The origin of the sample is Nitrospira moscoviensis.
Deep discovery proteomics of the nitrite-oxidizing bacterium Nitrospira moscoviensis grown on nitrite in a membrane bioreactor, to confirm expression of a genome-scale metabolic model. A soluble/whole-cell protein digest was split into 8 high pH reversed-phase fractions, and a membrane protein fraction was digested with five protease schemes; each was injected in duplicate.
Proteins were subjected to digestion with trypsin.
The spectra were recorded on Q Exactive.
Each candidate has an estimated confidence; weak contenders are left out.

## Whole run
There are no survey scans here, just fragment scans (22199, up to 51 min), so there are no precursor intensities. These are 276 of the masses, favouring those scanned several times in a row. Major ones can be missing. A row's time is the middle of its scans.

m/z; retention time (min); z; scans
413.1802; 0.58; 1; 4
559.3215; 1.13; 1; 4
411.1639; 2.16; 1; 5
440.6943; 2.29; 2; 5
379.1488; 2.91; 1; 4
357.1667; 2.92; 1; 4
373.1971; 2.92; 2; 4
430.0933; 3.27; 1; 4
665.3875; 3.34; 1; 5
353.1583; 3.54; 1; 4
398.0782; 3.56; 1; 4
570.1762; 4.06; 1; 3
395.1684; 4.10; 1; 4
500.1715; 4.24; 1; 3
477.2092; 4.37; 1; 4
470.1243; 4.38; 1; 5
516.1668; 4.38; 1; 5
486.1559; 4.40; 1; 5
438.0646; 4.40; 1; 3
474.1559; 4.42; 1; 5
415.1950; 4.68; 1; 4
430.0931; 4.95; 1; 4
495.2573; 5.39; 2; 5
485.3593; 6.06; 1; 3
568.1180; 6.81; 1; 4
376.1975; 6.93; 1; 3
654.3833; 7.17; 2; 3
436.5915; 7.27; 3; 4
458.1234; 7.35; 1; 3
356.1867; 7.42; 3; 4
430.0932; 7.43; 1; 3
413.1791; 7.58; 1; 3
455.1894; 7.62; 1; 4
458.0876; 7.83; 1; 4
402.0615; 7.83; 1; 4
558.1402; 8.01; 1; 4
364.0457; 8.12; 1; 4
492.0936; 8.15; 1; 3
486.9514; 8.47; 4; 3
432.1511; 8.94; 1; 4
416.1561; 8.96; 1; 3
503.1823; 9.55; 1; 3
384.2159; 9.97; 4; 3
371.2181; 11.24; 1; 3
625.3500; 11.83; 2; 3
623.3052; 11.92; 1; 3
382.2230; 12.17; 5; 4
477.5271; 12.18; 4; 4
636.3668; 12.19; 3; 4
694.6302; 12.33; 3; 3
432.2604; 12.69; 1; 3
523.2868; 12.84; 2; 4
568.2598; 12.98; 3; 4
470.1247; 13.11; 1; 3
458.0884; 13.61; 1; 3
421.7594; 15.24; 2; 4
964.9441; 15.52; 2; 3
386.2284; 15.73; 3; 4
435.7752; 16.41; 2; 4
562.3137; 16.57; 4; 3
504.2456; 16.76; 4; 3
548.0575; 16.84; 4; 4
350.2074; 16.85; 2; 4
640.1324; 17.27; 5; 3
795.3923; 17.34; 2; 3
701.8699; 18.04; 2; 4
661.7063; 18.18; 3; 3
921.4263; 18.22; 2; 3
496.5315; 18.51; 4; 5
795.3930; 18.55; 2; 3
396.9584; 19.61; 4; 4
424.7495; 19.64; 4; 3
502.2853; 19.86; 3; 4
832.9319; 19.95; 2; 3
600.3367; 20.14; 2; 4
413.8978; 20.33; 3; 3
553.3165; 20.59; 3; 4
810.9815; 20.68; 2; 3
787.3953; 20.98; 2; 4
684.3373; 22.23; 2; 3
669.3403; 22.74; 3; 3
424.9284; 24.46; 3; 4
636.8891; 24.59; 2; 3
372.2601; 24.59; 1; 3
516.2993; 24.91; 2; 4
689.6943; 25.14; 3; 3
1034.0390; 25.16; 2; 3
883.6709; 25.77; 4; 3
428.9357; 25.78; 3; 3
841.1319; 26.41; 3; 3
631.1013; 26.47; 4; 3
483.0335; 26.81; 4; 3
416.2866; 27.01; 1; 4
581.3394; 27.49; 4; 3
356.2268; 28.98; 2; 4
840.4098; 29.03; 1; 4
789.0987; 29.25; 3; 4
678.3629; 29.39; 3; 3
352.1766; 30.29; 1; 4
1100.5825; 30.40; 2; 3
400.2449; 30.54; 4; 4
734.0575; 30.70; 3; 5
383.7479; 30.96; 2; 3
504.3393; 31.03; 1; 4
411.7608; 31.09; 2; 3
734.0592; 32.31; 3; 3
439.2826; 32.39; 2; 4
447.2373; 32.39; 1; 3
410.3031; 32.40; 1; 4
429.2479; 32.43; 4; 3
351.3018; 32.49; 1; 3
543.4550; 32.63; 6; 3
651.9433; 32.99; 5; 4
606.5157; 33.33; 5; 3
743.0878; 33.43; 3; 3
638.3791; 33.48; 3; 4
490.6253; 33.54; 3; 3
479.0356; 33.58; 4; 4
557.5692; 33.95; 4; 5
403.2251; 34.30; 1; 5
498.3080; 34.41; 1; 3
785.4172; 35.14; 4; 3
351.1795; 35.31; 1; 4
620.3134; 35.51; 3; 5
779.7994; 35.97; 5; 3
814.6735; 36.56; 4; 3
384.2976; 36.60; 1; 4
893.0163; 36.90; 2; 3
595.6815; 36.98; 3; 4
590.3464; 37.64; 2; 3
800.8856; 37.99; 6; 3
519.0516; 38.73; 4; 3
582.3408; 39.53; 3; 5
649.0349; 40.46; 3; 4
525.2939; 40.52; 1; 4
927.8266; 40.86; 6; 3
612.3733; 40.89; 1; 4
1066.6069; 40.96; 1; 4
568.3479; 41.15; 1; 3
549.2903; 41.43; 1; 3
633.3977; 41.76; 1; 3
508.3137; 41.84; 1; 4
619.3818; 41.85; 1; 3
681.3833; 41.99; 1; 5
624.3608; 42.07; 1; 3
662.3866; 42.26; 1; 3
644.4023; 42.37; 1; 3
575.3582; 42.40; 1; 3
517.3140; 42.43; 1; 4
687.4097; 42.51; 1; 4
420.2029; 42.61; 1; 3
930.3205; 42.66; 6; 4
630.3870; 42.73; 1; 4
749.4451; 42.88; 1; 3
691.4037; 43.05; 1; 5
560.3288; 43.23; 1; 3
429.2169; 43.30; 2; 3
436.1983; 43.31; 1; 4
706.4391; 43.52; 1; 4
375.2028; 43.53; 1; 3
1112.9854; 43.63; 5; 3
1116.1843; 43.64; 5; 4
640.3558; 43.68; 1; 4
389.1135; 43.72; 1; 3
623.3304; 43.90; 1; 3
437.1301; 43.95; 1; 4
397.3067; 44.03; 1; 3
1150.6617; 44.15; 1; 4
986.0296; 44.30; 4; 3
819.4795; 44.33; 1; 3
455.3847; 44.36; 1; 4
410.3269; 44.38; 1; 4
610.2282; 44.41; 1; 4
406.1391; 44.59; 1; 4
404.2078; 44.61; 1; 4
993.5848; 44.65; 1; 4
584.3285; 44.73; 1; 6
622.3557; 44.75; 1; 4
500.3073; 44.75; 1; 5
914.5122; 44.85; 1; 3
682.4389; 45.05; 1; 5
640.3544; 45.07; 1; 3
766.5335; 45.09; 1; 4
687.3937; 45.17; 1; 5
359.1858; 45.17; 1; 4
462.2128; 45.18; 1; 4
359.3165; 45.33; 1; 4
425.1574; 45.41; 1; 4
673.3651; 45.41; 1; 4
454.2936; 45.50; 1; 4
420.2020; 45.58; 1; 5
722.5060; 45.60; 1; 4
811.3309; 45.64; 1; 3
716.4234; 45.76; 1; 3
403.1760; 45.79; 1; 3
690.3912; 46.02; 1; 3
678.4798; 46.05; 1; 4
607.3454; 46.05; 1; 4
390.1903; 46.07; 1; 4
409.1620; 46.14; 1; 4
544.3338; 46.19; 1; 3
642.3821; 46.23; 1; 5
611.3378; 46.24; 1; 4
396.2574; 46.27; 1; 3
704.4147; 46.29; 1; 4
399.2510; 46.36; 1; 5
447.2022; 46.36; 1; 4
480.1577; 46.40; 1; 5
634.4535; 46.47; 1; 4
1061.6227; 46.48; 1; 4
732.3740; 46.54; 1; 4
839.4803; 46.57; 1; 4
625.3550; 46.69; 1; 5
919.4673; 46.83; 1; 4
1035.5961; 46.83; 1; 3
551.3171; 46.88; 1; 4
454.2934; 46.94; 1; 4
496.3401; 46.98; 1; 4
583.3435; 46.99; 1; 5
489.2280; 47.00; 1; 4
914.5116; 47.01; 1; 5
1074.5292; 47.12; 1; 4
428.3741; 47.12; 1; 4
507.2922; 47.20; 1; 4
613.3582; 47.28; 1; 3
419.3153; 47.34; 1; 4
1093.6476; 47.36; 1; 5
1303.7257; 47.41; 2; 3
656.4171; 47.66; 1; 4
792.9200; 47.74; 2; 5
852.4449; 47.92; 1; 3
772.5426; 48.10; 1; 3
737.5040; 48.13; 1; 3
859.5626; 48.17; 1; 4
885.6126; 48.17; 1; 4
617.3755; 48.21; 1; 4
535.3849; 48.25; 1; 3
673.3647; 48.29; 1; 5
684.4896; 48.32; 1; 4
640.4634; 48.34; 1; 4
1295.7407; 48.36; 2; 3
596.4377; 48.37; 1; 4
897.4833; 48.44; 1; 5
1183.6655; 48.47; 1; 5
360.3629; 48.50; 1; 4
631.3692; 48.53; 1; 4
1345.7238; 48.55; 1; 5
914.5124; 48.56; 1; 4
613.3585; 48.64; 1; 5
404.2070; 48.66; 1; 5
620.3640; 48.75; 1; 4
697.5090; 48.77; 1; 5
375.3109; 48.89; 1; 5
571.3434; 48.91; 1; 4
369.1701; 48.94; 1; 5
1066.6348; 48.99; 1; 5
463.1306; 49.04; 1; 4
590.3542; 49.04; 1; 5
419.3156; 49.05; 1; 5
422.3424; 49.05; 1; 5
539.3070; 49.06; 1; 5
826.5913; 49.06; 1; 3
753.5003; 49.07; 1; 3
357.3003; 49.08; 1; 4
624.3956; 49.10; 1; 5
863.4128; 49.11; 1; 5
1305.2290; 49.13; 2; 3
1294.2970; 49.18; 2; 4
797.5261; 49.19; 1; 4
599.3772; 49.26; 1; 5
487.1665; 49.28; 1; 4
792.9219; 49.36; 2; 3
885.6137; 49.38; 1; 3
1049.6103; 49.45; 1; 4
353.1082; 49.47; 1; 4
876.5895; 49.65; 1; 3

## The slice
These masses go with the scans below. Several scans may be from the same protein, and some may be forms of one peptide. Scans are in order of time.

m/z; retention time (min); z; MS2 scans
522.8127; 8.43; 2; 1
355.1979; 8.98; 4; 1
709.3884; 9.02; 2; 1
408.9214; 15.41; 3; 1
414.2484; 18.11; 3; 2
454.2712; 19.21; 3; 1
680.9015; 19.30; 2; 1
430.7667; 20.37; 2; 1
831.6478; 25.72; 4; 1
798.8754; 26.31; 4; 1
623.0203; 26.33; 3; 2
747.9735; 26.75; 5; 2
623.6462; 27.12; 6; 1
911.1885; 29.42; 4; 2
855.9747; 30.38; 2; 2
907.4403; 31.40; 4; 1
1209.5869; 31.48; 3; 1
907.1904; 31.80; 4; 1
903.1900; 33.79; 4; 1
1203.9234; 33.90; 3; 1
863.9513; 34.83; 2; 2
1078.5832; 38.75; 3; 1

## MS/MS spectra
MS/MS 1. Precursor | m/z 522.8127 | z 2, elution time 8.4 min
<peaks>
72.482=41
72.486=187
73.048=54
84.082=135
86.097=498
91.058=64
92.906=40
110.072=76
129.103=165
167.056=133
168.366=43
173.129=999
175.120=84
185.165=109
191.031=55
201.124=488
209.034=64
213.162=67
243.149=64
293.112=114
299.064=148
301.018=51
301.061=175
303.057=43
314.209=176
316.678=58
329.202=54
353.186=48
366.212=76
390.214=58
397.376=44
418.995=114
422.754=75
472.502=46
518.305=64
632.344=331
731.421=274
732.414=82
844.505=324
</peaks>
Shortlist:
1. SILVNKNTR, probability 0.99
Fragment assignments: a(2) = 173.13 | imm. L/I = 86.10 | b(2) = 201.12 | y(5) = 632.34 | y(7) = 844.51 | y(6) = 731.42 | b(3) = 314.21 | imm. K-NH3 = 84.08 | internal LV-CO = 185.17 | y(1) = 175.12 | y(6)^2+ = 366.21 | y(7)^2+ = 422.75 | internal LV = 213.16 | y(4) = 518.31 | y(5)^2+ = 316.68 | y(3) = 390.21

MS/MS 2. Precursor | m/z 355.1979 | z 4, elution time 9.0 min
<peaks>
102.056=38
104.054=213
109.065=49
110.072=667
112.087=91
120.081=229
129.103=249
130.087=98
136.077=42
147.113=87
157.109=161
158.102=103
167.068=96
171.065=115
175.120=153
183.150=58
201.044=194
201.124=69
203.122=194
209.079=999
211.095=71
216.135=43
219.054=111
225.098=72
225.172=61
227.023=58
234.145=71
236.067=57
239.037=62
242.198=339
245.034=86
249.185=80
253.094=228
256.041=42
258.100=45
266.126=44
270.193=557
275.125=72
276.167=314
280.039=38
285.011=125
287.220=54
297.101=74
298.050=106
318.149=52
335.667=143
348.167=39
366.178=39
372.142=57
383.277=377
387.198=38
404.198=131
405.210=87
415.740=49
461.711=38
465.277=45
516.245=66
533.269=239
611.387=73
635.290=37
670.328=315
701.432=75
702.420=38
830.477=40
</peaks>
Shortlist:
1. RLILDHHQETR, probability 0.99
Fragment assignments: imm. H = 110.07 | b(2) = 270.19 | b(3) = 383.28 | a(2) = 242.20 | y(5) = 670.33 | y(2) = 276.17 | y(4) = 533.27 | internal DH = 253.09 | y(1)-H2O = 157.11 | y(1) = 175.12 | y(5)^2+ = 335.67 | y(6)^2+ = 404.20 | imm. R-NH3 = 112.09 | y(3) = 405.21 | b(5) = 611.39 | internal DH-CO = 225.10 | internal HH = 275.13 | y(4)-NH3 = 516.25 | internal HQ = 266.13 | internal LDH = 366.18 | y(3)-H2O = 387.20 | imm. E = 102.06 | y(7)^2+ = 461.71

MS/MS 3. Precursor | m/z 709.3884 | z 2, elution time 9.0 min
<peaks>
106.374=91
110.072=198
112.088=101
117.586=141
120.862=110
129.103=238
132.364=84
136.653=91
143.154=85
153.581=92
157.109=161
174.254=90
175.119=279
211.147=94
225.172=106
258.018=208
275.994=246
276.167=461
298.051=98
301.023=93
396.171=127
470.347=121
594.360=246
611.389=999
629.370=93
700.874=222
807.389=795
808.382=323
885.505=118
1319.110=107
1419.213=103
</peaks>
The same neutral mass as scan 2, in a different charge state and at about the same time. Shared peaks include that scan's b(5), y(1) and y(2).
Shortlist:
1. RLILDHHQETR, probability 0.90
Fragment assignments: b(5) = 611.39 | y(6) = 807.39 | y(2) = 276.17 | y(1) = 175.12 | b(5)-NH3 = 594.36 | precursor-NH3^2+ = 700.87 | imm. H = 110.07 | y(1)-H2O = 157.11 | b(7) = 885.51 | imm. R-NH3 = 112.09

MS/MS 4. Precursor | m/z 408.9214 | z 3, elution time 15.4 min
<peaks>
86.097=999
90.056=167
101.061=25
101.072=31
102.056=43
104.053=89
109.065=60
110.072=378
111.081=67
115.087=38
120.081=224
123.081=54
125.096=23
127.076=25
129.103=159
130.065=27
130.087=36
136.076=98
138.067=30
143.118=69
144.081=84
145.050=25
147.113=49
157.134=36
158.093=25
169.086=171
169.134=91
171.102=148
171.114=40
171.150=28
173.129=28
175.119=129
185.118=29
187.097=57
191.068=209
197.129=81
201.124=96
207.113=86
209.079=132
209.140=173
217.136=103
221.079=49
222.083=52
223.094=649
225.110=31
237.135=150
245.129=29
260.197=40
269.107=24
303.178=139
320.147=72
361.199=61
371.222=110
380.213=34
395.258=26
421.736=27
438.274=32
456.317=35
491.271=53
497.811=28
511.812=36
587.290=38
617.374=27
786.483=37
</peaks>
Shortlist: no peptide assigned

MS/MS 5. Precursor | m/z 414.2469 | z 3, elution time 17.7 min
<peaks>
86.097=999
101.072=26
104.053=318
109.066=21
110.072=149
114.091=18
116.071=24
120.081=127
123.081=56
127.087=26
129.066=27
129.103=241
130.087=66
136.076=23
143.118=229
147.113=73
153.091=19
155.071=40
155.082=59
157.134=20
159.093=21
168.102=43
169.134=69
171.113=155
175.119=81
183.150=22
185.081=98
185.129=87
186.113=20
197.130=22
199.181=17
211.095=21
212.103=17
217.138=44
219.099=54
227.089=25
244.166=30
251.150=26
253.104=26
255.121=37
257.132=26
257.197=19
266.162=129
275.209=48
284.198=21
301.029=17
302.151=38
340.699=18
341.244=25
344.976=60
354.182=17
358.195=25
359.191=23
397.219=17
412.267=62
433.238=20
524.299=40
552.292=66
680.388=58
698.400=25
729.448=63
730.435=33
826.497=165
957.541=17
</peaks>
Shortlist:
1. IGIMPGFIHKK, probability 0.99
Fragment assignments: imm. L/I = 86.10 | imm. M = 104.05 | y(1)-H2O = 129.10 | a(2) = 143.12 | y(7) = 826.50 | b(2) = 171.11 | imm. H = 110.07 | internal HK = 266.16 | imm. F = 120.08 | y(1) = 147.11 | internal PGFIH = 552.29 | y(1)-NH3 = 130.09 | y(6) = 729.45 | y(3) = 412.27 | internal PG = 155.08 | internal PGFIHK = 680.39 | y(2) = 275.21 | internal PGF = 302.15 | internal PG-CO = 127.09 | internal IH = 251.15 | b(3) = 284.20 | y(2)-H2O = 257.20 | y(8) = 957.54

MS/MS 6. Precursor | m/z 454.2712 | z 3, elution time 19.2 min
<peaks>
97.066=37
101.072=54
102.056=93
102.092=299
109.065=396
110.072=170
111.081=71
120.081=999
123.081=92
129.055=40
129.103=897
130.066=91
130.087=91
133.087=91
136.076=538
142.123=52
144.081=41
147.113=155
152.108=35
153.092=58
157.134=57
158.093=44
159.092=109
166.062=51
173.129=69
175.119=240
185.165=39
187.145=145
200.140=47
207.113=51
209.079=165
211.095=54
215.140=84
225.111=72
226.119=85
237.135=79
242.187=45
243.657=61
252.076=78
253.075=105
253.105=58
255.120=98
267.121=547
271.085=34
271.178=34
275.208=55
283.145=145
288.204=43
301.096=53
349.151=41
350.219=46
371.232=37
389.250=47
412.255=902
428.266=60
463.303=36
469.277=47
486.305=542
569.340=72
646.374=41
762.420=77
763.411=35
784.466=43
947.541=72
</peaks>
Shortlist:
1. ITAKYNALPTLR, probability 0.99
Fragment assignments: y(4) = 486.31 | imm. Y = 136.08 | y(1) = 175.12 | a(2) = 187.15 | b(2) = 215.14 | b(7) = 762.42 | y(8) = 947.54 | y(4)^2+ = 243.66 | y(4)-NH3 = 469.28 | y(3) = 389.25 | y(1)-NH3 = 158.09 | y(2) = 288.20 | y(7) = 784.47 | internal YNA = 349.15 | y(2)-NH3 = 271.18

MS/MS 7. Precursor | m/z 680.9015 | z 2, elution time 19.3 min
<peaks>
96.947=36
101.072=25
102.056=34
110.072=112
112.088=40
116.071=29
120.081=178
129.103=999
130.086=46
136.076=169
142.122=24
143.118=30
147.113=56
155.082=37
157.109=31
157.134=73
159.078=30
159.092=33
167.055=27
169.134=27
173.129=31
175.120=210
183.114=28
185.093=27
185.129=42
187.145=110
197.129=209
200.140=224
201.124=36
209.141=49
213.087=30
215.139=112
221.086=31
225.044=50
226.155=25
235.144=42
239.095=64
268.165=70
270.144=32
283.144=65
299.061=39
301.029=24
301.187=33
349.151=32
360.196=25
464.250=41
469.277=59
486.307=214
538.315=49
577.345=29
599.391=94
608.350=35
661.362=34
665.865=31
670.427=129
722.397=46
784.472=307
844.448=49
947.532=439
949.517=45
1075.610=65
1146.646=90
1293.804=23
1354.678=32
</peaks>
The same neutral mass as scan 6, at another charge and at about the same time. The peaks in common include scan 6's b(2), y(1), y(4), y(7) and y(8).
Shortlist:
1. ITAKYNALPTLR, probability 0.99
Fragment assignments: y(8) = 947.53 | y(7) = 784.47 | internal AK = 200.14 | y(4) = 486.31 | y(1) = 175.12 | b(2)-H2O = 197.13 | imm. Y = 136.08 | y(6) = 670.43 | b(2) = 215.14 | a(2) = 187.15 | y(5) = 599.39 | internal AL-CO = 157.13 | b(3)-H2O = 268.17 | y(4)-NH3 = 469.28 | y(9)^2+ = 538.32 | internal AL = 185.13 | internal TAKY = 464.25 | imm. R-NH3 = 112.09 | internal TAK = 301.19 | internal YNA = 349.15 | y(1)-H2O = 157.11 | b(5) = 577.35

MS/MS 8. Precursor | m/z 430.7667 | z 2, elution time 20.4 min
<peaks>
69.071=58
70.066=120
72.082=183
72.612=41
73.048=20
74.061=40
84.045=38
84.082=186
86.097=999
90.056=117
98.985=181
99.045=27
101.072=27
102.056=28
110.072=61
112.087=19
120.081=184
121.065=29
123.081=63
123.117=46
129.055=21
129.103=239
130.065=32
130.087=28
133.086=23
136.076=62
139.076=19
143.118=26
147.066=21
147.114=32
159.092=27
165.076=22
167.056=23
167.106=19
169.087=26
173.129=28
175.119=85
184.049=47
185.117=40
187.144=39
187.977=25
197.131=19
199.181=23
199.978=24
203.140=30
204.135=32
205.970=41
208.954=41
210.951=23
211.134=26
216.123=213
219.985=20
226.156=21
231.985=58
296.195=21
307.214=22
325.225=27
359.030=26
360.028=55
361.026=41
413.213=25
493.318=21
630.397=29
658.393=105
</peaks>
Shortlist: not identified

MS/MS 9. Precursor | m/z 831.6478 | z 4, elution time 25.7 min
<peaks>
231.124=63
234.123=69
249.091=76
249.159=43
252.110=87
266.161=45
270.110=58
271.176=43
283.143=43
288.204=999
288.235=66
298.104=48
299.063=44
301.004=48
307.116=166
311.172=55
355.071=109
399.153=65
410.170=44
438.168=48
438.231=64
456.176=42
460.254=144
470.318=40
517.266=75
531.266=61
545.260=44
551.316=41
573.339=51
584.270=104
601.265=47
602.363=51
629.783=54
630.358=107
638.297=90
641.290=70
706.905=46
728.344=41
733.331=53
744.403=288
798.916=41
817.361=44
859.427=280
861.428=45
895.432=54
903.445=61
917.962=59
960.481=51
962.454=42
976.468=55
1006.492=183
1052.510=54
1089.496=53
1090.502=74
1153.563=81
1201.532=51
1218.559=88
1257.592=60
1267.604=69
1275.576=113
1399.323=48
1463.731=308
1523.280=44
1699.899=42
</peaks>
Shortlist:
1. KHNHTDGLGEEGPN[+0.9840]GEGKPVNFFDNGIGDIR picked at isotope +2, probability 0.90
Fragment assignments: y(2) = 288.20 | y(13) = 1463.73 | y(7) = 744.40 | y(8) = 859.43 | y(9) = 1006.49 | y(4) = 460.25 | b(12) = 1275.58 | y(6) = 630.36 | internal PN[+0.9840]GEGK = 584.27 | b(12)^2+ = 638.30 | b(11) = 1218.56 | internal HN = 252.11 | y(10) = 1153.56 | b(4) = 517.27 | b(10) isotope = 1090.50 | y(11) = 1267.60 | internal EGPN[+0.9840] = 399.15 | b(8) = 903.45 | y(24)-H2O^2+ = 1257.59 | y(17)^2+ = 917.96 | internal GPN[+0.9840] = 270.11 | internal PVN = 311.17 | b(12)-NH3^2+ = 629.78 | y(20)^2+ = 1052.51 | b(10) = 1089.50 | b(6) = 733.33 | b(11)-NH3 = 1201.53 | b(9) = 960.48 | y(5) = 573.34 | b(11)-NH3^2+ = 601.27 | b(2) = 266.16 | b(10)^2+ = 545.26 | internal FFD = 410.17 | y(2)-NH3 = 271.18 | internal PN[+0.9840]GEG = 456.18

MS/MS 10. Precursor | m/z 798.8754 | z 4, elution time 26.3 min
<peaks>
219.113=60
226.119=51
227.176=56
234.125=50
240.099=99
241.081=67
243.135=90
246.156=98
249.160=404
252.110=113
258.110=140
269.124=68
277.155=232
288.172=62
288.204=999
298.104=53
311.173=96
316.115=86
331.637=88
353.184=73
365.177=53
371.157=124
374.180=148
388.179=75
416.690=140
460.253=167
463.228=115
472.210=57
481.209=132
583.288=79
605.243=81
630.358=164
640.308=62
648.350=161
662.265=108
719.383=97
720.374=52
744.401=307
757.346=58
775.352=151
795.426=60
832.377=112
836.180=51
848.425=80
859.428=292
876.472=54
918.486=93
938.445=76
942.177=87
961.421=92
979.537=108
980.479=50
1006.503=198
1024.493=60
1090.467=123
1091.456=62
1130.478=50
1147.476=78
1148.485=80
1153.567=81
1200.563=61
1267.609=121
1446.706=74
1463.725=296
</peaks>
Shortlist:
1. HNHTDGLGEEGPNGEGKPVNFFDNGIGDIR, probability 0.99
Fragment assignments: y(2) = 288.20 | y(7) = 744.40 | y(13) = 1463.73 | y(8) = 859.43 | y(9) = 1006.50 | y(4) = 460.25 | y(6) = 630.36 | b(7) = 775.35 | b(8)^2+ = 416.69 | b(9)^2+ = 481.21 | b(3)-H2O = 371.16 | b(10) = 1090.47 | y(11) = 1267.61 | b(2) = 252.11 | b(8) = 832.38 | b(6) = 662.27 | internal PVN = 311.17 | b(9) = 961.42 | b(6)^2+ = 331.64 | internal GEE = 316.12 | y(10) = 1153.57 | b(5) = 605.24 | b(11) isotope = 1148.49 | internal PNGEGK = 583.29 | b(11) = 1147.48 | b(7)^2+ = 388.18 | y(13)-NH3 = 1446.71 | internal GPN = 269.12 | y(23)-H2O^2+ = 1200.56 | b(7)-H2O = 757.35 | b(4)-H2O = 472.21 | internal GEE-H2O = 298.10

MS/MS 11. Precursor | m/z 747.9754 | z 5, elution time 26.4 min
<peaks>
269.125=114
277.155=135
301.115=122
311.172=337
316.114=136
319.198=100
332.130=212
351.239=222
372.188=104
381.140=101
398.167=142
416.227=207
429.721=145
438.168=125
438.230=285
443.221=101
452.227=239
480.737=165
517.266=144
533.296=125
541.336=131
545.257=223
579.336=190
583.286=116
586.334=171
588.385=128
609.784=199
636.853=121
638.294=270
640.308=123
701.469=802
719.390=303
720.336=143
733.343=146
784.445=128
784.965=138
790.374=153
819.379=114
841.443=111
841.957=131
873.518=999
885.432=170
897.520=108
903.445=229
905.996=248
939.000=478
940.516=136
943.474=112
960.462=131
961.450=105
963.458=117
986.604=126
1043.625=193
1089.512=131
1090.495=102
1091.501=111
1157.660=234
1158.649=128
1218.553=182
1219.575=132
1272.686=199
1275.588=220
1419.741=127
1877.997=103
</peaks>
Shortlist:
1. KHNHTDGLGEEGPNGEGKPVNFFDNGIGDIRITAK picked at isotope +2, probability 0.70
2. KHNHTDGLGEEGPN[+0.9840]GEGKPVNFFDNGIGDIRITAK picked at isotope +1, probability 0.25
Either deamidation, or the instrument picked a heavier isotope.
Fragment assignments for the first candidate: y(8) = 873.52 | y(6) = 701.47 | y(17)^2+ = 939.00 | internal PVN = 311.17 | b(12)^2+ = 638.29 | b(8)^2+ = 452.23 | y(11) = 1157.66 | b(8) = 903.45 | b(10)^2+ = 545.26 | y(6)^2+ = 351.24 | b(12) = 1275.59 | b(11)^2+ = 609.78 | y(12) = 1272.69 | y(10) = 1043.63 | y(11)^2+ = 579.34 | b(11) = 1218.55 | b(8)-H2O = 885.43 | b(9)^2+ = 480.74 | b(7) = 790.37 | b(6) = 733.34 | b(4) = 517.27 | internal PVNFFD = 720.34 | internal EGPN = 398.17 | internal GEE = 316.11 | b(9) = 960.46 | b(10) = 1089.51 | y(5) = 588.39 | y(13) = 1419.74 | y(9) = 986.60 | internal NGE = 301.12 | y(12)^2+ = 636.85 | internal PNGEGK = 583.29 | internal GPN = 269.13 | internal GEGK = 372.19 | b(8)-H2O^2+ = 443.22 | y(3) = 319.20

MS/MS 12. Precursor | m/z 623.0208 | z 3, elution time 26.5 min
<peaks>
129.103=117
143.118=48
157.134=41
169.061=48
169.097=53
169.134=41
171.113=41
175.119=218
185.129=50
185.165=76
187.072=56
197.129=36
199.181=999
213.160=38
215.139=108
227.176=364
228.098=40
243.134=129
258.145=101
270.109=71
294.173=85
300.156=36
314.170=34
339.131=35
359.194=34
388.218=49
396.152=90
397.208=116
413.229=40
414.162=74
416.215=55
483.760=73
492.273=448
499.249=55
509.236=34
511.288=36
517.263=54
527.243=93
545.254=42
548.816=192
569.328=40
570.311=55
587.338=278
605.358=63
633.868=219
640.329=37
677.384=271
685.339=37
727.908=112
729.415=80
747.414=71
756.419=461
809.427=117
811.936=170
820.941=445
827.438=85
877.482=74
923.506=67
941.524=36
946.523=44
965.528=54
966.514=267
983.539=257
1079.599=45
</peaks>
Shortlist:
1. LLEGTSGIIPAIDQAGRR, probability 0.99
Fragment assignments: a(2) = 199.18 | y(15)^2+ = 756.42 | y(9)^2+ = 492.27 | y(16)^2+ = 820.94 | b(2) = 227.18 | y(5) = 587.34 | y(13)^2+ = 677.38 | y(9)-NH3 = 966.51 | y(9) = 983.54 | y(12)^2+ = 633.87 | y(1) = 175.12 | y(10)^2+ = 548.82 | y(16)-H2O^2+ = 811.94 | internal LE = 243.13 | internal PAID = 397.21 | y(14)^2+ = 727.91 | internal LE-CO = 215.14 | internal SGI = 258.15 | y(5)^2+ = 294.17 | y(17)^2+ = 877.48 | y(9)-NH3^2+ = 483.76 | y(15)-H2O^2+ = 747.41 | y(11)^2+ = 605.36 | internal EG = 187.07 | y(5)-NH3 = 570.31 | y(9)-H2O = 965.53 | internal PA = 169.10 | internal AI = 185.13 | internal GI-CO = 143.12 | internal EG-H2O = 169.06 | y(10)-NH3 = 1079.60 | internal GI = 171.11 | internal AI-CO = 157.13 | internal QAGR = 413.23 | y(6)-NH3 = 685.34 | b(7)-H2O = 640.33 | internal LEG = 300.16 | internal TSGI = 359.19

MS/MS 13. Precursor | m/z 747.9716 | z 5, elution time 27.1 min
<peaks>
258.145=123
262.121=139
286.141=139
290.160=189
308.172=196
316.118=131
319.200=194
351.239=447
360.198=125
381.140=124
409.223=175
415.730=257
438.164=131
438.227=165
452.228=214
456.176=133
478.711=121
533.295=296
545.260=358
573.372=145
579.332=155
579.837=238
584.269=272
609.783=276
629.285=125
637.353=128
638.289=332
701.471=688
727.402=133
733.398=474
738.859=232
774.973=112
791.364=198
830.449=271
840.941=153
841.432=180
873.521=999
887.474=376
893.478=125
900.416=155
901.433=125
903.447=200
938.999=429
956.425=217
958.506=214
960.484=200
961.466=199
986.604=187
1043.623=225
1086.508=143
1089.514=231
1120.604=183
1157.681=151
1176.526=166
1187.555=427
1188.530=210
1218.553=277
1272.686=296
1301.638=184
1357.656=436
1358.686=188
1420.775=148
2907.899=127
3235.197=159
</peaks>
Shortlist:
1. KHNHTDGLGEEGPN[+0.9840]GEGKPVNFFDNGIGDIRITAK picked at isotope +1, probability 0.85
2. KHNHTDGLGEEGPNGEGKPVNFFDNGIGDIRITAK picked at isotope +2, probability 0.05
Either deamidation, or the instrument picked a heavier isotope.
Fragment assignments for the first candidate: y(8) = 873.52 | y(6) = 701.47 | y(6)^2+ = 351.24 | y(17)^2+ = 939.00 | b(10)^2+ = 545.26 | b(12)^2+ = 638.29 | y(12) = 1272.69 | b(11) = 1218.55 | b(11)^2+ = 609.78 | internal PN[+0.9840]GEGK = 584.27 | y(11)^2+ isotope = 579.84 | b(10) = 1089.51 | y(10) = 1043.62 | b(8)^2+ = 452.23 | b(8) = 903.45 | y(3) = 319.20 | y(9) = 986.60 | y(11)^2+ = 579.33 | y(15)^2+ = 840.94 | y(11) = 1157.68 | internal DGL = 286.14 | internal NF = 262.12 | internal PN[+0.9840]GEG = 456.18 | internal GEE = 316.12 | b(12)-H2O^2+ = 629.29

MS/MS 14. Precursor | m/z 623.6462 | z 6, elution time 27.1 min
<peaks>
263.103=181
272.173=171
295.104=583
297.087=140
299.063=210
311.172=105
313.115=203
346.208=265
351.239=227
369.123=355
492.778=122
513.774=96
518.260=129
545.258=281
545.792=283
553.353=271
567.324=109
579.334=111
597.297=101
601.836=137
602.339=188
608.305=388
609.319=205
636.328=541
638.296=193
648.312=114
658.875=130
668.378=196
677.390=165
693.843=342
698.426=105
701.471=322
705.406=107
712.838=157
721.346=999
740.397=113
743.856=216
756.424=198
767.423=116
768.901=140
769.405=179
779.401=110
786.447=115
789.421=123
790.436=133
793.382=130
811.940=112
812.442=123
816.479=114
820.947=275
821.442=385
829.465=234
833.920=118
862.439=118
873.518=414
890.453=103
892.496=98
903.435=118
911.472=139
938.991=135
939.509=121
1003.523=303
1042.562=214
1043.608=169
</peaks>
Shortlist:
1. KHNHTDGLGEEGPN[+0.9840]GEGKPVNFFDNGIGDIRITAK picked at isotope +2, probability 0.65
2. KHNHTDGLGEEGPNGEGKPVNFFDNGIGDIRITAK picked at isotope +3, probability 0.15
Either deamidation, or the instrument picked a heavier isotope.
Fragment assignments for the first candidate: y(8) = 873.52 | y(6) = 701.47 | b(10)^2+ = 545.26 | y(6)^2+ = 351.24 | b(12)^2+ = 638.30 | y(10) = 1043.61 | y(17)^2+ = 938.99 | b(8) = 903.44 | y(7) = 816.48 | y(11)^2+ = 579.33

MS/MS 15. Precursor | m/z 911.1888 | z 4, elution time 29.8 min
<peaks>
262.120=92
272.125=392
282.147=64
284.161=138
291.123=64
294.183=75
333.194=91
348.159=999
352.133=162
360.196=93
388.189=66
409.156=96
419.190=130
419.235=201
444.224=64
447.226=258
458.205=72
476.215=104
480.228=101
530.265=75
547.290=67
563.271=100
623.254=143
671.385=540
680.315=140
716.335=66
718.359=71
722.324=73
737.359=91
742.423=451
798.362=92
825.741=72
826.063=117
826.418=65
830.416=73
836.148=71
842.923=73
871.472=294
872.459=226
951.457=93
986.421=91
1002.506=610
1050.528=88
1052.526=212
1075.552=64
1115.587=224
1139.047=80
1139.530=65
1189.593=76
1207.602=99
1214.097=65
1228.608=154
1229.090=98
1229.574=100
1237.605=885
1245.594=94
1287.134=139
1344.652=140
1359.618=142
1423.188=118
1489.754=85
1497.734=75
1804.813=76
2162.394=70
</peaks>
Shortlist:
1. SM[+15.9949]LVM[+15.9949]GFGVDVPTGDTNERDSTGKIMEAPTQLGR, probability 0.90
Fragment assignments: b(3) = 348.16 | y(23)^2+ = 1237.61 | y(9) = 1002.51 | y(6) = 671.39 | y(7) = 742.42 | internal GVD = 272.13 | y(8) = 871.47 | b(4) = 447.23 | y(10) = 1115.59 | y(19)^2+ = 1052.53 | a(4) = 419.24 | internal M[+15.9949]GF = 352.13 | y(23)-H2O^2+ = 1228.61 | y(25)^2+ = 1344.65 | y(24)^2+ = 1287.13 | b(3)-CH4SO = 284.16 | y(23)-NH3^2+ = 1229.09 | internal M[+15.9949]GFG = 409.16 | internal M[+15.9949]LV = 360.20 | b(7) = 798.36 | internal GFG = 262.12 | b(5)-CH4SO = 530.27

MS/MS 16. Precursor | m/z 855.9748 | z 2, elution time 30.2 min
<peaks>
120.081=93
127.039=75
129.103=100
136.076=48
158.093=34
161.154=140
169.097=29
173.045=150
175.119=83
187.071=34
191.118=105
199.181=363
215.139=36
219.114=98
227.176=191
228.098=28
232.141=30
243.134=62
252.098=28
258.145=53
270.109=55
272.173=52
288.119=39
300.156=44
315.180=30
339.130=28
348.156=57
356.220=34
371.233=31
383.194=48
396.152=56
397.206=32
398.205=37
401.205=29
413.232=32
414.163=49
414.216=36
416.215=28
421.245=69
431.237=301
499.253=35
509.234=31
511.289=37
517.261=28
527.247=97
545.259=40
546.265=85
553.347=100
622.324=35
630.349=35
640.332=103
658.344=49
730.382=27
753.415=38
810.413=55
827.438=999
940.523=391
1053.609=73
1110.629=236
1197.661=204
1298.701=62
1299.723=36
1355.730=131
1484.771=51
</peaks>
Compared with scan 12, the neutral mass is about 156.11 Da lighter. The peaks in common include that scan's b(2) and y(1). Moved by the same mass: scan 12's y(5) to 431.24 (y(4) here), y(9) to 827.44 (y(8) here).
Shortlist:
1. LLEGTSGIIPAIDQAGR, probability 0.99
Fragment assignments: y(8) = 827.44 | y(9) = 940.52 | a(2) = 199.18 | y(4) = 431.24 | y(11) = 1110.63 | y(12) = 1197.66 | b(2) = 227.18 | y(14) = 1355.73 | b(7)-H2O = 640.33 | y(5) = 546.27 | y(1) = 175.12 | y(10) = 1053.61 | y(13) = 1298.70 | internal LE = 243.13 | internal EGT-H2O = 270.11 | y(8)-NH3 = 810.41 | internal SGI = 258.15 | y(15) = 1484.77 | b(7) = 658.34 | internal LEG = 300.16 | internal EGT = 288.12 | b(8)-H2O = 753.42 | internal LE-CO = 215.14 | a(7) = 630.35 | y(1)-NH3 = 158.09 | b(3) = 356.22 | internal EG = 187.07 | internal PAID = 397.21 | internal SGII = 371.23 | y(2) = 232.14 | internal PA = 169.10 | internal LEGT = 401.21 | y(7) = 730.38

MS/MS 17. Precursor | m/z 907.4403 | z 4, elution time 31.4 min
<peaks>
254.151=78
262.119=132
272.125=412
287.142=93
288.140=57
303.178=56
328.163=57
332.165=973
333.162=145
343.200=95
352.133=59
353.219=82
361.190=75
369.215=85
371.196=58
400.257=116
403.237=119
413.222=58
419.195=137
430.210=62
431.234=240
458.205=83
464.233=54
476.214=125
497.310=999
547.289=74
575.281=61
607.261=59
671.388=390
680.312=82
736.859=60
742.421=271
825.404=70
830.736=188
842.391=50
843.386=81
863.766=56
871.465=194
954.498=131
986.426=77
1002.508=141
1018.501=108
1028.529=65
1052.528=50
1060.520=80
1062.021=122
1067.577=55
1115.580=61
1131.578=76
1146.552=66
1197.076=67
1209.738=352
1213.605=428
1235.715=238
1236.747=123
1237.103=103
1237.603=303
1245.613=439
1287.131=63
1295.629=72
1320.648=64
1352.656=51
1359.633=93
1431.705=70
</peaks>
Shortlist:
1. SMLVMGFGVDVPTGDTNERDSTGKIM[+15.9949]EAPTQLGR picked at isotope +1, probability 0.85
Fragment assignments: b(3) = 332.17 | y(23)^2+ = 1245.61 | y(23)-CH4SO^2+ = 1213.61 | internal GVD = 272.13 | y(6) = 671.39 | y(23)-NH3^2+ isotope = 1237.60 | y(7) = 742.42 | b(4) = 431.23 | y(8) = 871.47 | y(23)^3+ = 830.74 | internal FGVD = 419.20 | internal GFG = 262.12 | y(9)-CH4SO = 954.50 | a(4) = 403.24 | internal TGKI = 400.26 | y(9) = 1018.50 | y(23)-NH3^2+ = 1237.10 | internal TQL = 343.20 | y(19)^2+ = 1060.52 | y(10) = 1131.58 | internal GFGV = 361.19 | b(25)-H2O^2+ = 1295.63 | y(22)^2+ = 1197.08 | y(21)^2+ = 1146.55 | y(19)-CH4SO^2+ = 1028.53 | y(25)-CH4SO^2+ = 1320.65 | internal GVDV = 371.20 | b(4)-H2O = 413.22 | internal VMG = 288.14 | y(24)^3+ = 863.77 | y(25)^2+ = 1352.66

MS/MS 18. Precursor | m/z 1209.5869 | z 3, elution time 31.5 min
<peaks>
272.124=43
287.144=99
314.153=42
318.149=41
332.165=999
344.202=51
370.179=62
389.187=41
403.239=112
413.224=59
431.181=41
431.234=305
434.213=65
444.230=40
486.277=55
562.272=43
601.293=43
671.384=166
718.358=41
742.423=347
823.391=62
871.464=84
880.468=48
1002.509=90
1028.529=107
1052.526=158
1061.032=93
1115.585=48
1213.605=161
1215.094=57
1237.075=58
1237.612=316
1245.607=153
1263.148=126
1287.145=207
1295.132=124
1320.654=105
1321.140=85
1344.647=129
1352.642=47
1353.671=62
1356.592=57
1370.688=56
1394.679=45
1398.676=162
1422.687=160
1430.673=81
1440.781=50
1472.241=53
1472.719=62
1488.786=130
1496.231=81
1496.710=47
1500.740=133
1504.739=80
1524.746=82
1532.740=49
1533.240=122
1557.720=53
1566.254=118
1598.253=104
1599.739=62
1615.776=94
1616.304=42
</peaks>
Shortlist:
1. SMLVM[+15.9949]GFGVDVPTGDTNERDSTGKIMEAPTQLGR picked at isotope +1, probability 0.90
Fragment assignments: b(3) = 332.17 | y(7) = 742.42 | y(23)^2+ = 1237.61 | b(4) = 431.23 | y(24)^2+ = 1287.15 | y(6) = 671.38 | y(27)^2+ = 1422.69 | y(19)^2+ = 1052.53 | y(14) = 1488.79 | y(25)^2+ = 1344.65 | y(30)-CH4SO^2+ = 1566.25 | a(4) = 403.24 | y(30)^2+ = 1598.25 | y(9) = 1002.51 | y(8) = 871.46 | y(29)^2+ = 1524.75 | y(28)^2+ = 1496.23 | b(4)-H2O = 413.22 | internal MLV = 344.20 | y(16)^2+ = 880.47 | y(10) = 1115.59 | internal GVD = 272.12 | b(3)-H2O = 314.15 | b(7)-CH4SO = 718.36

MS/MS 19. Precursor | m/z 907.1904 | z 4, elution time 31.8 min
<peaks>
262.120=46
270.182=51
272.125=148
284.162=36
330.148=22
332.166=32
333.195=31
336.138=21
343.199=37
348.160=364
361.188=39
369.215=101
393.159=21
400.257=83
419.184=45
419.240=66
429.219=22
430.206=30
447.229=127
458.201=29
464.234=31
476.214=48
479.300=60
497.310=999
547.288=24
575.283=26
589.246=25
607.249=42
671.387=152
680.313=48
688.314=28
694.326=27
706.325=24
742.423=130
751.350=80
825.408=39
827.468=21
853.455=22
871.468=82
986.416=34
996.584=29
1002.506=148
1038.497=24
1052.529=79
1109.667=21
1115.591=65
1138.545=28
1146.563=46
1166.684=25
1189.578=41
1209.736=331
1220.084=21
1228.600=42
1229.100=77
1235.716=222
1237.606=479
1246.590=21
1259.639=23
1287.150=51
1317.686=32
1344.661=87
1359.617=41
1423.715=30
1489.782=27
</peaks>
Compared with scan 15, this peptide measures about 15.99 Da lighter. Shared peaks include that scan's y(7), y(8), y(9), y(10), y(19)^2+, y(23)^2+, y(24)^2+ and y(25)^2+.
Shortlist:
1. SM[+15.9949]LVMGFGVDVPTGDTNERDSTGKIMEAPTQLGR, probability 0.90
Fragment assignments: y(23)^2+ = 1237.61 | b(3) = 348.16 | y(6) = 671.39 | internal GVD = 272.13 | y(9) = 1002.51 | y(7) = 742.42 | b(4) = 447.23 | y(25)^2+ = 1344.66 | internal TGKI = 400.26 | y(8) = 871.47 | y(19)^2+ = 1052.53 | y(23)-NH3^2+ = 1229.10 | y(10) = 1115.59 | y(24)^2+ = 1287.15 | internal GFG = 262.12 | y(23)-H2O^2+ = 1228.60 | y(23)^3+ = 825.41 | internal GFGV = 361.19 | internal TQL = 343.20 | b(3)-CH4SO = 284.16 | y(21)^2+ = 1138.55 | b(3)-H2O = 330.15 | b(4)-H2O = 429.22 | y(8)-H2O = 853.46 | internal MGF = 336.14 | internal MGFG = 393.16

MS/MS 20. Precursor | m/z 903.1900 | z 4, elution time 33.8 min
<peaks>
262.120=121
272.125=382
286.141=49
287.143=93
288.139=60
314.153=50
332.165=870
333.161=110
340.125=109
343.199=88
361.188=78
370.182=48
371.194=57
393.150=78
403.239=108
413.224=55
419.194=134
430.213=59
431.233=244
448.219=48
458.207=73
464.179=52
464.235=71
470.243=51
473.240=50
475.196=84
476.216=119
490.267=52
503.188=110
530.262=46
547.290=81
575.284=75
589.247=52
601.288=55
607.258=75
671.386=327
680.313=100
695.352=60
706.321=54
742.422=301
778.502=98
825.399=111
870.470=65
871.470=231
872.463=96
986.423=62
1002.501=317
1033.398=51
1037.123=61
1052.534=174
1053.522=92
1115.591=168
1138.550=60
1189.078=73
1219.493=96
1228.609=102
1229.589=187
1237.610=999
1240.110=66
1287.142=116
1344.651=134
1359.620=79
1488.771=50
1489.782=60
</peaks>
Compared with scan 19, the neutral mass is about 16.00 Da lighter. The peaks in common include scan 19's y(9), y(10), y(19)^2+, y(21)^2+, y(23)^2+, y(23)^3+, y(24)^2+ and y(25)^2+. Shifted by that mass: that scan's b(3) to 332.17, b(4) to 431.23.
Shortlist:
1. SMLVMGFGVDVPTGDTNERDSTGKIMEAPTQLGR, probability 0.90
Fragment assignments: y(23)^2+ = 1237.61 | b(3) = 332.17 | internal GVD = 272.13 | y(6) = 671.39 | y(9) = 1002.50 | y(7) = 742.42 | b(4) = 431.23 | y(8) = 871.47 | y(19)^2+ = 1052.53 | y(10) = 1115.59 | y(25)^2+ = 1344.65 | internal FGVD = 419.19 | internal GFG = 262.12 | y(24)^2+ = 1287.14 | y(23)^3+ = 825.40 | a(4) = 403.24 | y(23)-H2O^2+ = 1228.61 | internal TQL = 343.20 | internal GFGV = 361.19 | y(22)^2+ = 1189.08 | y(14) isotope = 1489.78 | internal VMG = 288.14 | y(21)^2+ = 1138.55 | internal GVDV = 371.19 | b(4)-H2O = 413.22 | b(6)-H2O = 601.29 | b(3)-H2O = 314.15 | y(14) = 1488.77

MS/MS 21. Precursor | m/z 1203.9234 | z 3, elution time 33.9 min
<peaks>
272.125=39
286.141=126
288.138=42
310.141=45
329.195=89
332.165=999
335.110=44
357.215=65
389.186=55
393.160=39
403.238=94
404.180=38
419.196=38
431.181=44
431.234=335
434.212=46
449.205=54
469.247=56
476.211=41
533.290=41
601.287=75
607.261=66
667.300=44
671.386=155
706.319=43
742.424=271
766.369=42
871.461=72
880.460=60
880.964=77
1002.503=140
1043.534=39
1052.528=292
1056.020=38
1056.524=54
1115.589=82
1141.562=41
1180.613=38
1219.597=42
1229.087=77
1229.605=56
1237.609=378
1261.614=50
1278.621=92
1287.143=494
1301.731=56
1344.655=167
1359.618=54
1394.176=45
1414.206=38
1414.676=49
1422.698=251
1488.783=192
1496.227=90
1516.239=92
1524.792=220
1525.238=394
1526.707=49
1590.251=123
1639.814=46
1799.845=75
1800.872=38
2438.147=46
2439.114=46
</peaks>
Same neutral mass as scan 20, at another charge and at about the same time. Shared peaks include that scan's y(8), y(9), y(10), y(14), y(19)^2+, y(23)^2+, y(24)^2+ and y(25)^2+.
Shortlist:
1. SMLVMGFGVDVPTGDTNERDSTGKIMEAPTQLGR, probability 0.90
Fragment assignments: b(3) = 332.17 | y(24)^2+ = 1287.14 | y(23)^2+ = 1237.61 | b(4) = 431.23 | y(19)^2+ = 1052.53 | y(7) = 742.42 | y(27)^2+ = 1422.70 | y(14) = 1488.78 | y(25)^2+ = 1344.66 | y(6) = 671.39 | y(9) = 1002.50 | y(30)^2+ = 1590.25 | a(4) = 403.24 | y(29)-NH3^2+ = 1516.24 | y(24)-NH3^2+ = 1278.62 | y(28)^2+ = 1496.23 | y(10) = 1115.59 | y(16)^2+ isotope = 880.96 | y(23)-NH3^2+ = 1229.09 | b(6)-H2O = 601.29 | y(8) = 871.46 | y(16)^2+ = 880.46 | y(31)^2+ = 1639.81 | y(26)^2+ = 1394.18 | internal VMG = 288.14 | b(7) = 766.37 | internal GVD = 272.13 | internal MGFG = 393.16 | y(19)-H2O^2+ = 1043.53 | internal FGVD = 419.20 | y(27)-NH3^2+ = 1414.21

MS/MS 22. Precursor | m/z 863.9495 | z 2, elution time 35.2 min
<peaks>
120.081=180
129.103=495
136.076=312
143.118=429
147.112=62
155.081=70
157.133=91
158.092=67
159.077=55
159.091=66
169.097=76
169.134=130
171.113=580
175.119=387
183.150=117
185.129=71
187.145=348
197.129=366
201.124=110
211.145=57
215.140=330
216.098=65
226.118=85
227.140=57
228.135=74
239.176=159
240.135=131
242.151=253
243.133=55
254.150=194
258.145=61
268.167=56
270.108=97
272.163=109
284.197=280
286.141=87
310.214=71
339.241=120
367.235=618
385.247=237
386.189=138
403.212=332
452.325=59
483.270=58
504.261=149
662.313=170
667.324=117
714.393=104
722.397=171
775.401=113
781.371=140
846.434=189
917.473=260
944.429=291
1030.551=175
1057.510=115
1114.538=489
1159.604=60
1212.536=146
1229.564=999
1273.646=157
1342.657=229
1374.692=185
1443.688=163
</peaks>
Shortlist:
1. GLLTIN[+0.9840]GIYNYTPMR, probability 0.99
Fragment assignments: y(10) = 1229.56 | b(4)-H2O = 367.24 | b(2) = 171.11 | y(9) = 1114.54 | a(2) = 143.12 | y(1) = 175.12 | internal LT-H2O = 197.13 | internal LT-CO = 187.15 | y(3) = 403.21 | internal LT = 215.14 | imm. Y = 136.08 | y(7) = 944.43 | b(3) = 284.20 | b(4) = 385.25 | y(11) = 1342.66 | y(12) = 1443.69 | y(4) = 504.26 | y(10)-NH3 = 1212.54 | y(6) = 781.37 | y(3)-NH3 = 386.19 | y(5) = 667.32 | y(8) = 1057.51 | internal IN[+0.9840]G = 286.14 | y(1)-NH3 = 158.09

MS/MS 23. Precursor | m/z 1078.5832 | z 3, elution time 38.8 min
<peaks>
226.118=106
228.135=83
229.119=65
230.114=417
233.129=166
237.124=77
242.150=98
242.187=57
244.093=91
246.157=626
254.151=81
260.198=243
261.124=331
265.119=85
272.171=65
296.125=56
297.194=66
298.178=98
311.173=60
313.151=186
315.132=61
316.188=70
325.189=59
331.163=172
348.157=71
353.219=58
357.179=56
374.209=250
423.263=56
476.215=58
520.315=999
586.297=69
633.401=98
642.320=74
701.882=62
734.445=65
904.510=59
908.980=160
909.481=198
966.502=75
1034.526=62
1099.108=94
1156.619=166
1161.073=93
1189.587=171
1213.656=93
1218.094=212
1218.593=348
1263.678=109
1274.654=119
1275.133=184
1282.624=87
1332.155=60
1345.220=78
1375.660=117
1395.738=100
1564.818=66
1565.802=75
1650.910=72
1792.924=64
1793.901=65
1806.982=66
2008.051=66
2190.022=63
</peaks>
Shortlist:
1. TITQTYTLDLNYGVTDRFGIQVTLPYLK, probability 0.90
Fragment assignments: y(4) = 520.32 | internal LPY = 374.21 | y(2) = 260.20 | internal TQT-H2O = 313.15 | internal TQT = 331.16 | y(20)^2+ = 1156.62 | y(22)^2+ = 1263.68 | y(24)^2+ = 1395.74 | y(5) = 633.40 | b(3)-H2O = 298.18 | y(19)^2+ = 1099.11 | y(23)^2+ = 1345.22 | b(14)-H2O = 1565.80 | y(14) = 1650.91 | b(3) = 316.19 | y(6) = 734.45 | y(2)-H2O = 242.19 | y(3) = 423.26

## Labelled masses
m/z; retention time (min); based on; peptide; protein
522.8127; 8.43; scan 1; SILVNKNTR; sucD
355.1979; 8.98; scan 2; RLILDHHQETR; Transporter (A0A0K2GAS0)
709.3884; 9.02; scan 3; RLILDHHQETR; Transporter (A0A0K2GAS0)
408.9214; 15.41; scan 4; unassigned; -
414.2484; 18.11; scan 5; IGIMPGFIHKK; sucD
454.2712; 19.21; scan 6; ITAKYNALPTLR; Transporter (A0A0K2GAS0)
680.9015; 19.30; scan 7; ITAKYNALPTLR; Transporter (A0A0K2GAS0)
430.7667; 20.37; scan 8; unassigned; -
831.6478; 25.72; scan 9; KHNHTDGLGEEGPN[+0.9840]GEGKPVNFFDNGIGDIR picked at isotope +2; Transporter (A0A0K2GAS0)
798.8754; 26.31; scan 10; HNHTDGLGEEGPNGEGKPVNFFDNGIGDIR; Transporter (A0A0K2GAS0)
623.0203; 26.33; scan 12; LLEGTSGIIPAIDQAGRR; Transporter (A0A0K2GAS0)
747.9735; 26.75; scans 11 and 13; KHNHTDGLGEEGPN[+0.9840]GEGKPVNFFDNGIGDIRITAK picked at isotope +1; Transporter (A0A0K2GAS0)
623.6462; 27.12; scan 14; KHNHTDGLGEEGPN[+0.9840]GEGKPVNFFDNGIGDIRITAK picked at isotope +2 (uncertain); Transporter (A0A0K2GAS0)
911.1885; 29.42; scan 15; SM[+15.9949]LVM[+15.9949]GFGVDVPTGDTNERDSTGKIMEAPTQLGR; Transporter (A0A0K2GAS0)
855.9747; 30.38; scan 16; LLEGTSGIIPAIDQAGR; Transporter (A0A0K2GAS0)
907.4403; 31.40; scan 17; SMLVMGFGVDVPTGDTNERDSTGKIM[+15.9949]EAPTQLGR picked at isotope +1; Transporter (A0A0K2GAS0)
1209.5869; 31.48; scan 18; SMLVM[+15.9949]GFGVDVPTGDTNERDSTGKIMEAPTQLGR picked at isotope +1; Transporter (A0A0K2GAS0)
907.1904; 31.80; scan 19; SM[+15.9949]LVMGFGVDVPTGDTNERDSTGKIMEAPTQLGR; Transporter (A0A0K2GAS0)
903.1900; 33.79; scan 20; SMLVMGFGVDVPTGDTNERDSTGKIMEAPTQLGR; Transporter (A0A0K2GAS0)
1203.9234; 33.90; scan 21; SMLVMGFGVDVPTGDTNERDSTGKIMEAPTQLGR; Transporter (A0A0K2GAS0)
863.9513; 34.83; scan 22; GLLTIN[+0.9840]GIYNYTPMR; Transporter (A0A0K2GAS0)
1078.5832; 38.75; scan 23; TITQTYTLDLNYGVTDRFGIQVTLPYLK; Transporter (A0A0K2GAS0)

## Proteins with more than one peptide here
- Scans 1 and 5: 2 peptides of Succinate--CoA ligase [ADP-forming] subunit alpha (sucD, A0A0K2G850). These scans cover residues 2-10 and 135-145 of its 290 residues.
- Scans 2, 3, 6, 7, 9, 10, 11, 12, 13, 14, 15, 16, 17, 18, 19, 20, 21, 22 and 23: 10 peptides of Transporter (NITMOv2_1616, A0A0K2GAS0). These scans cover residues 48-118 and 120-196 of its 361 residues.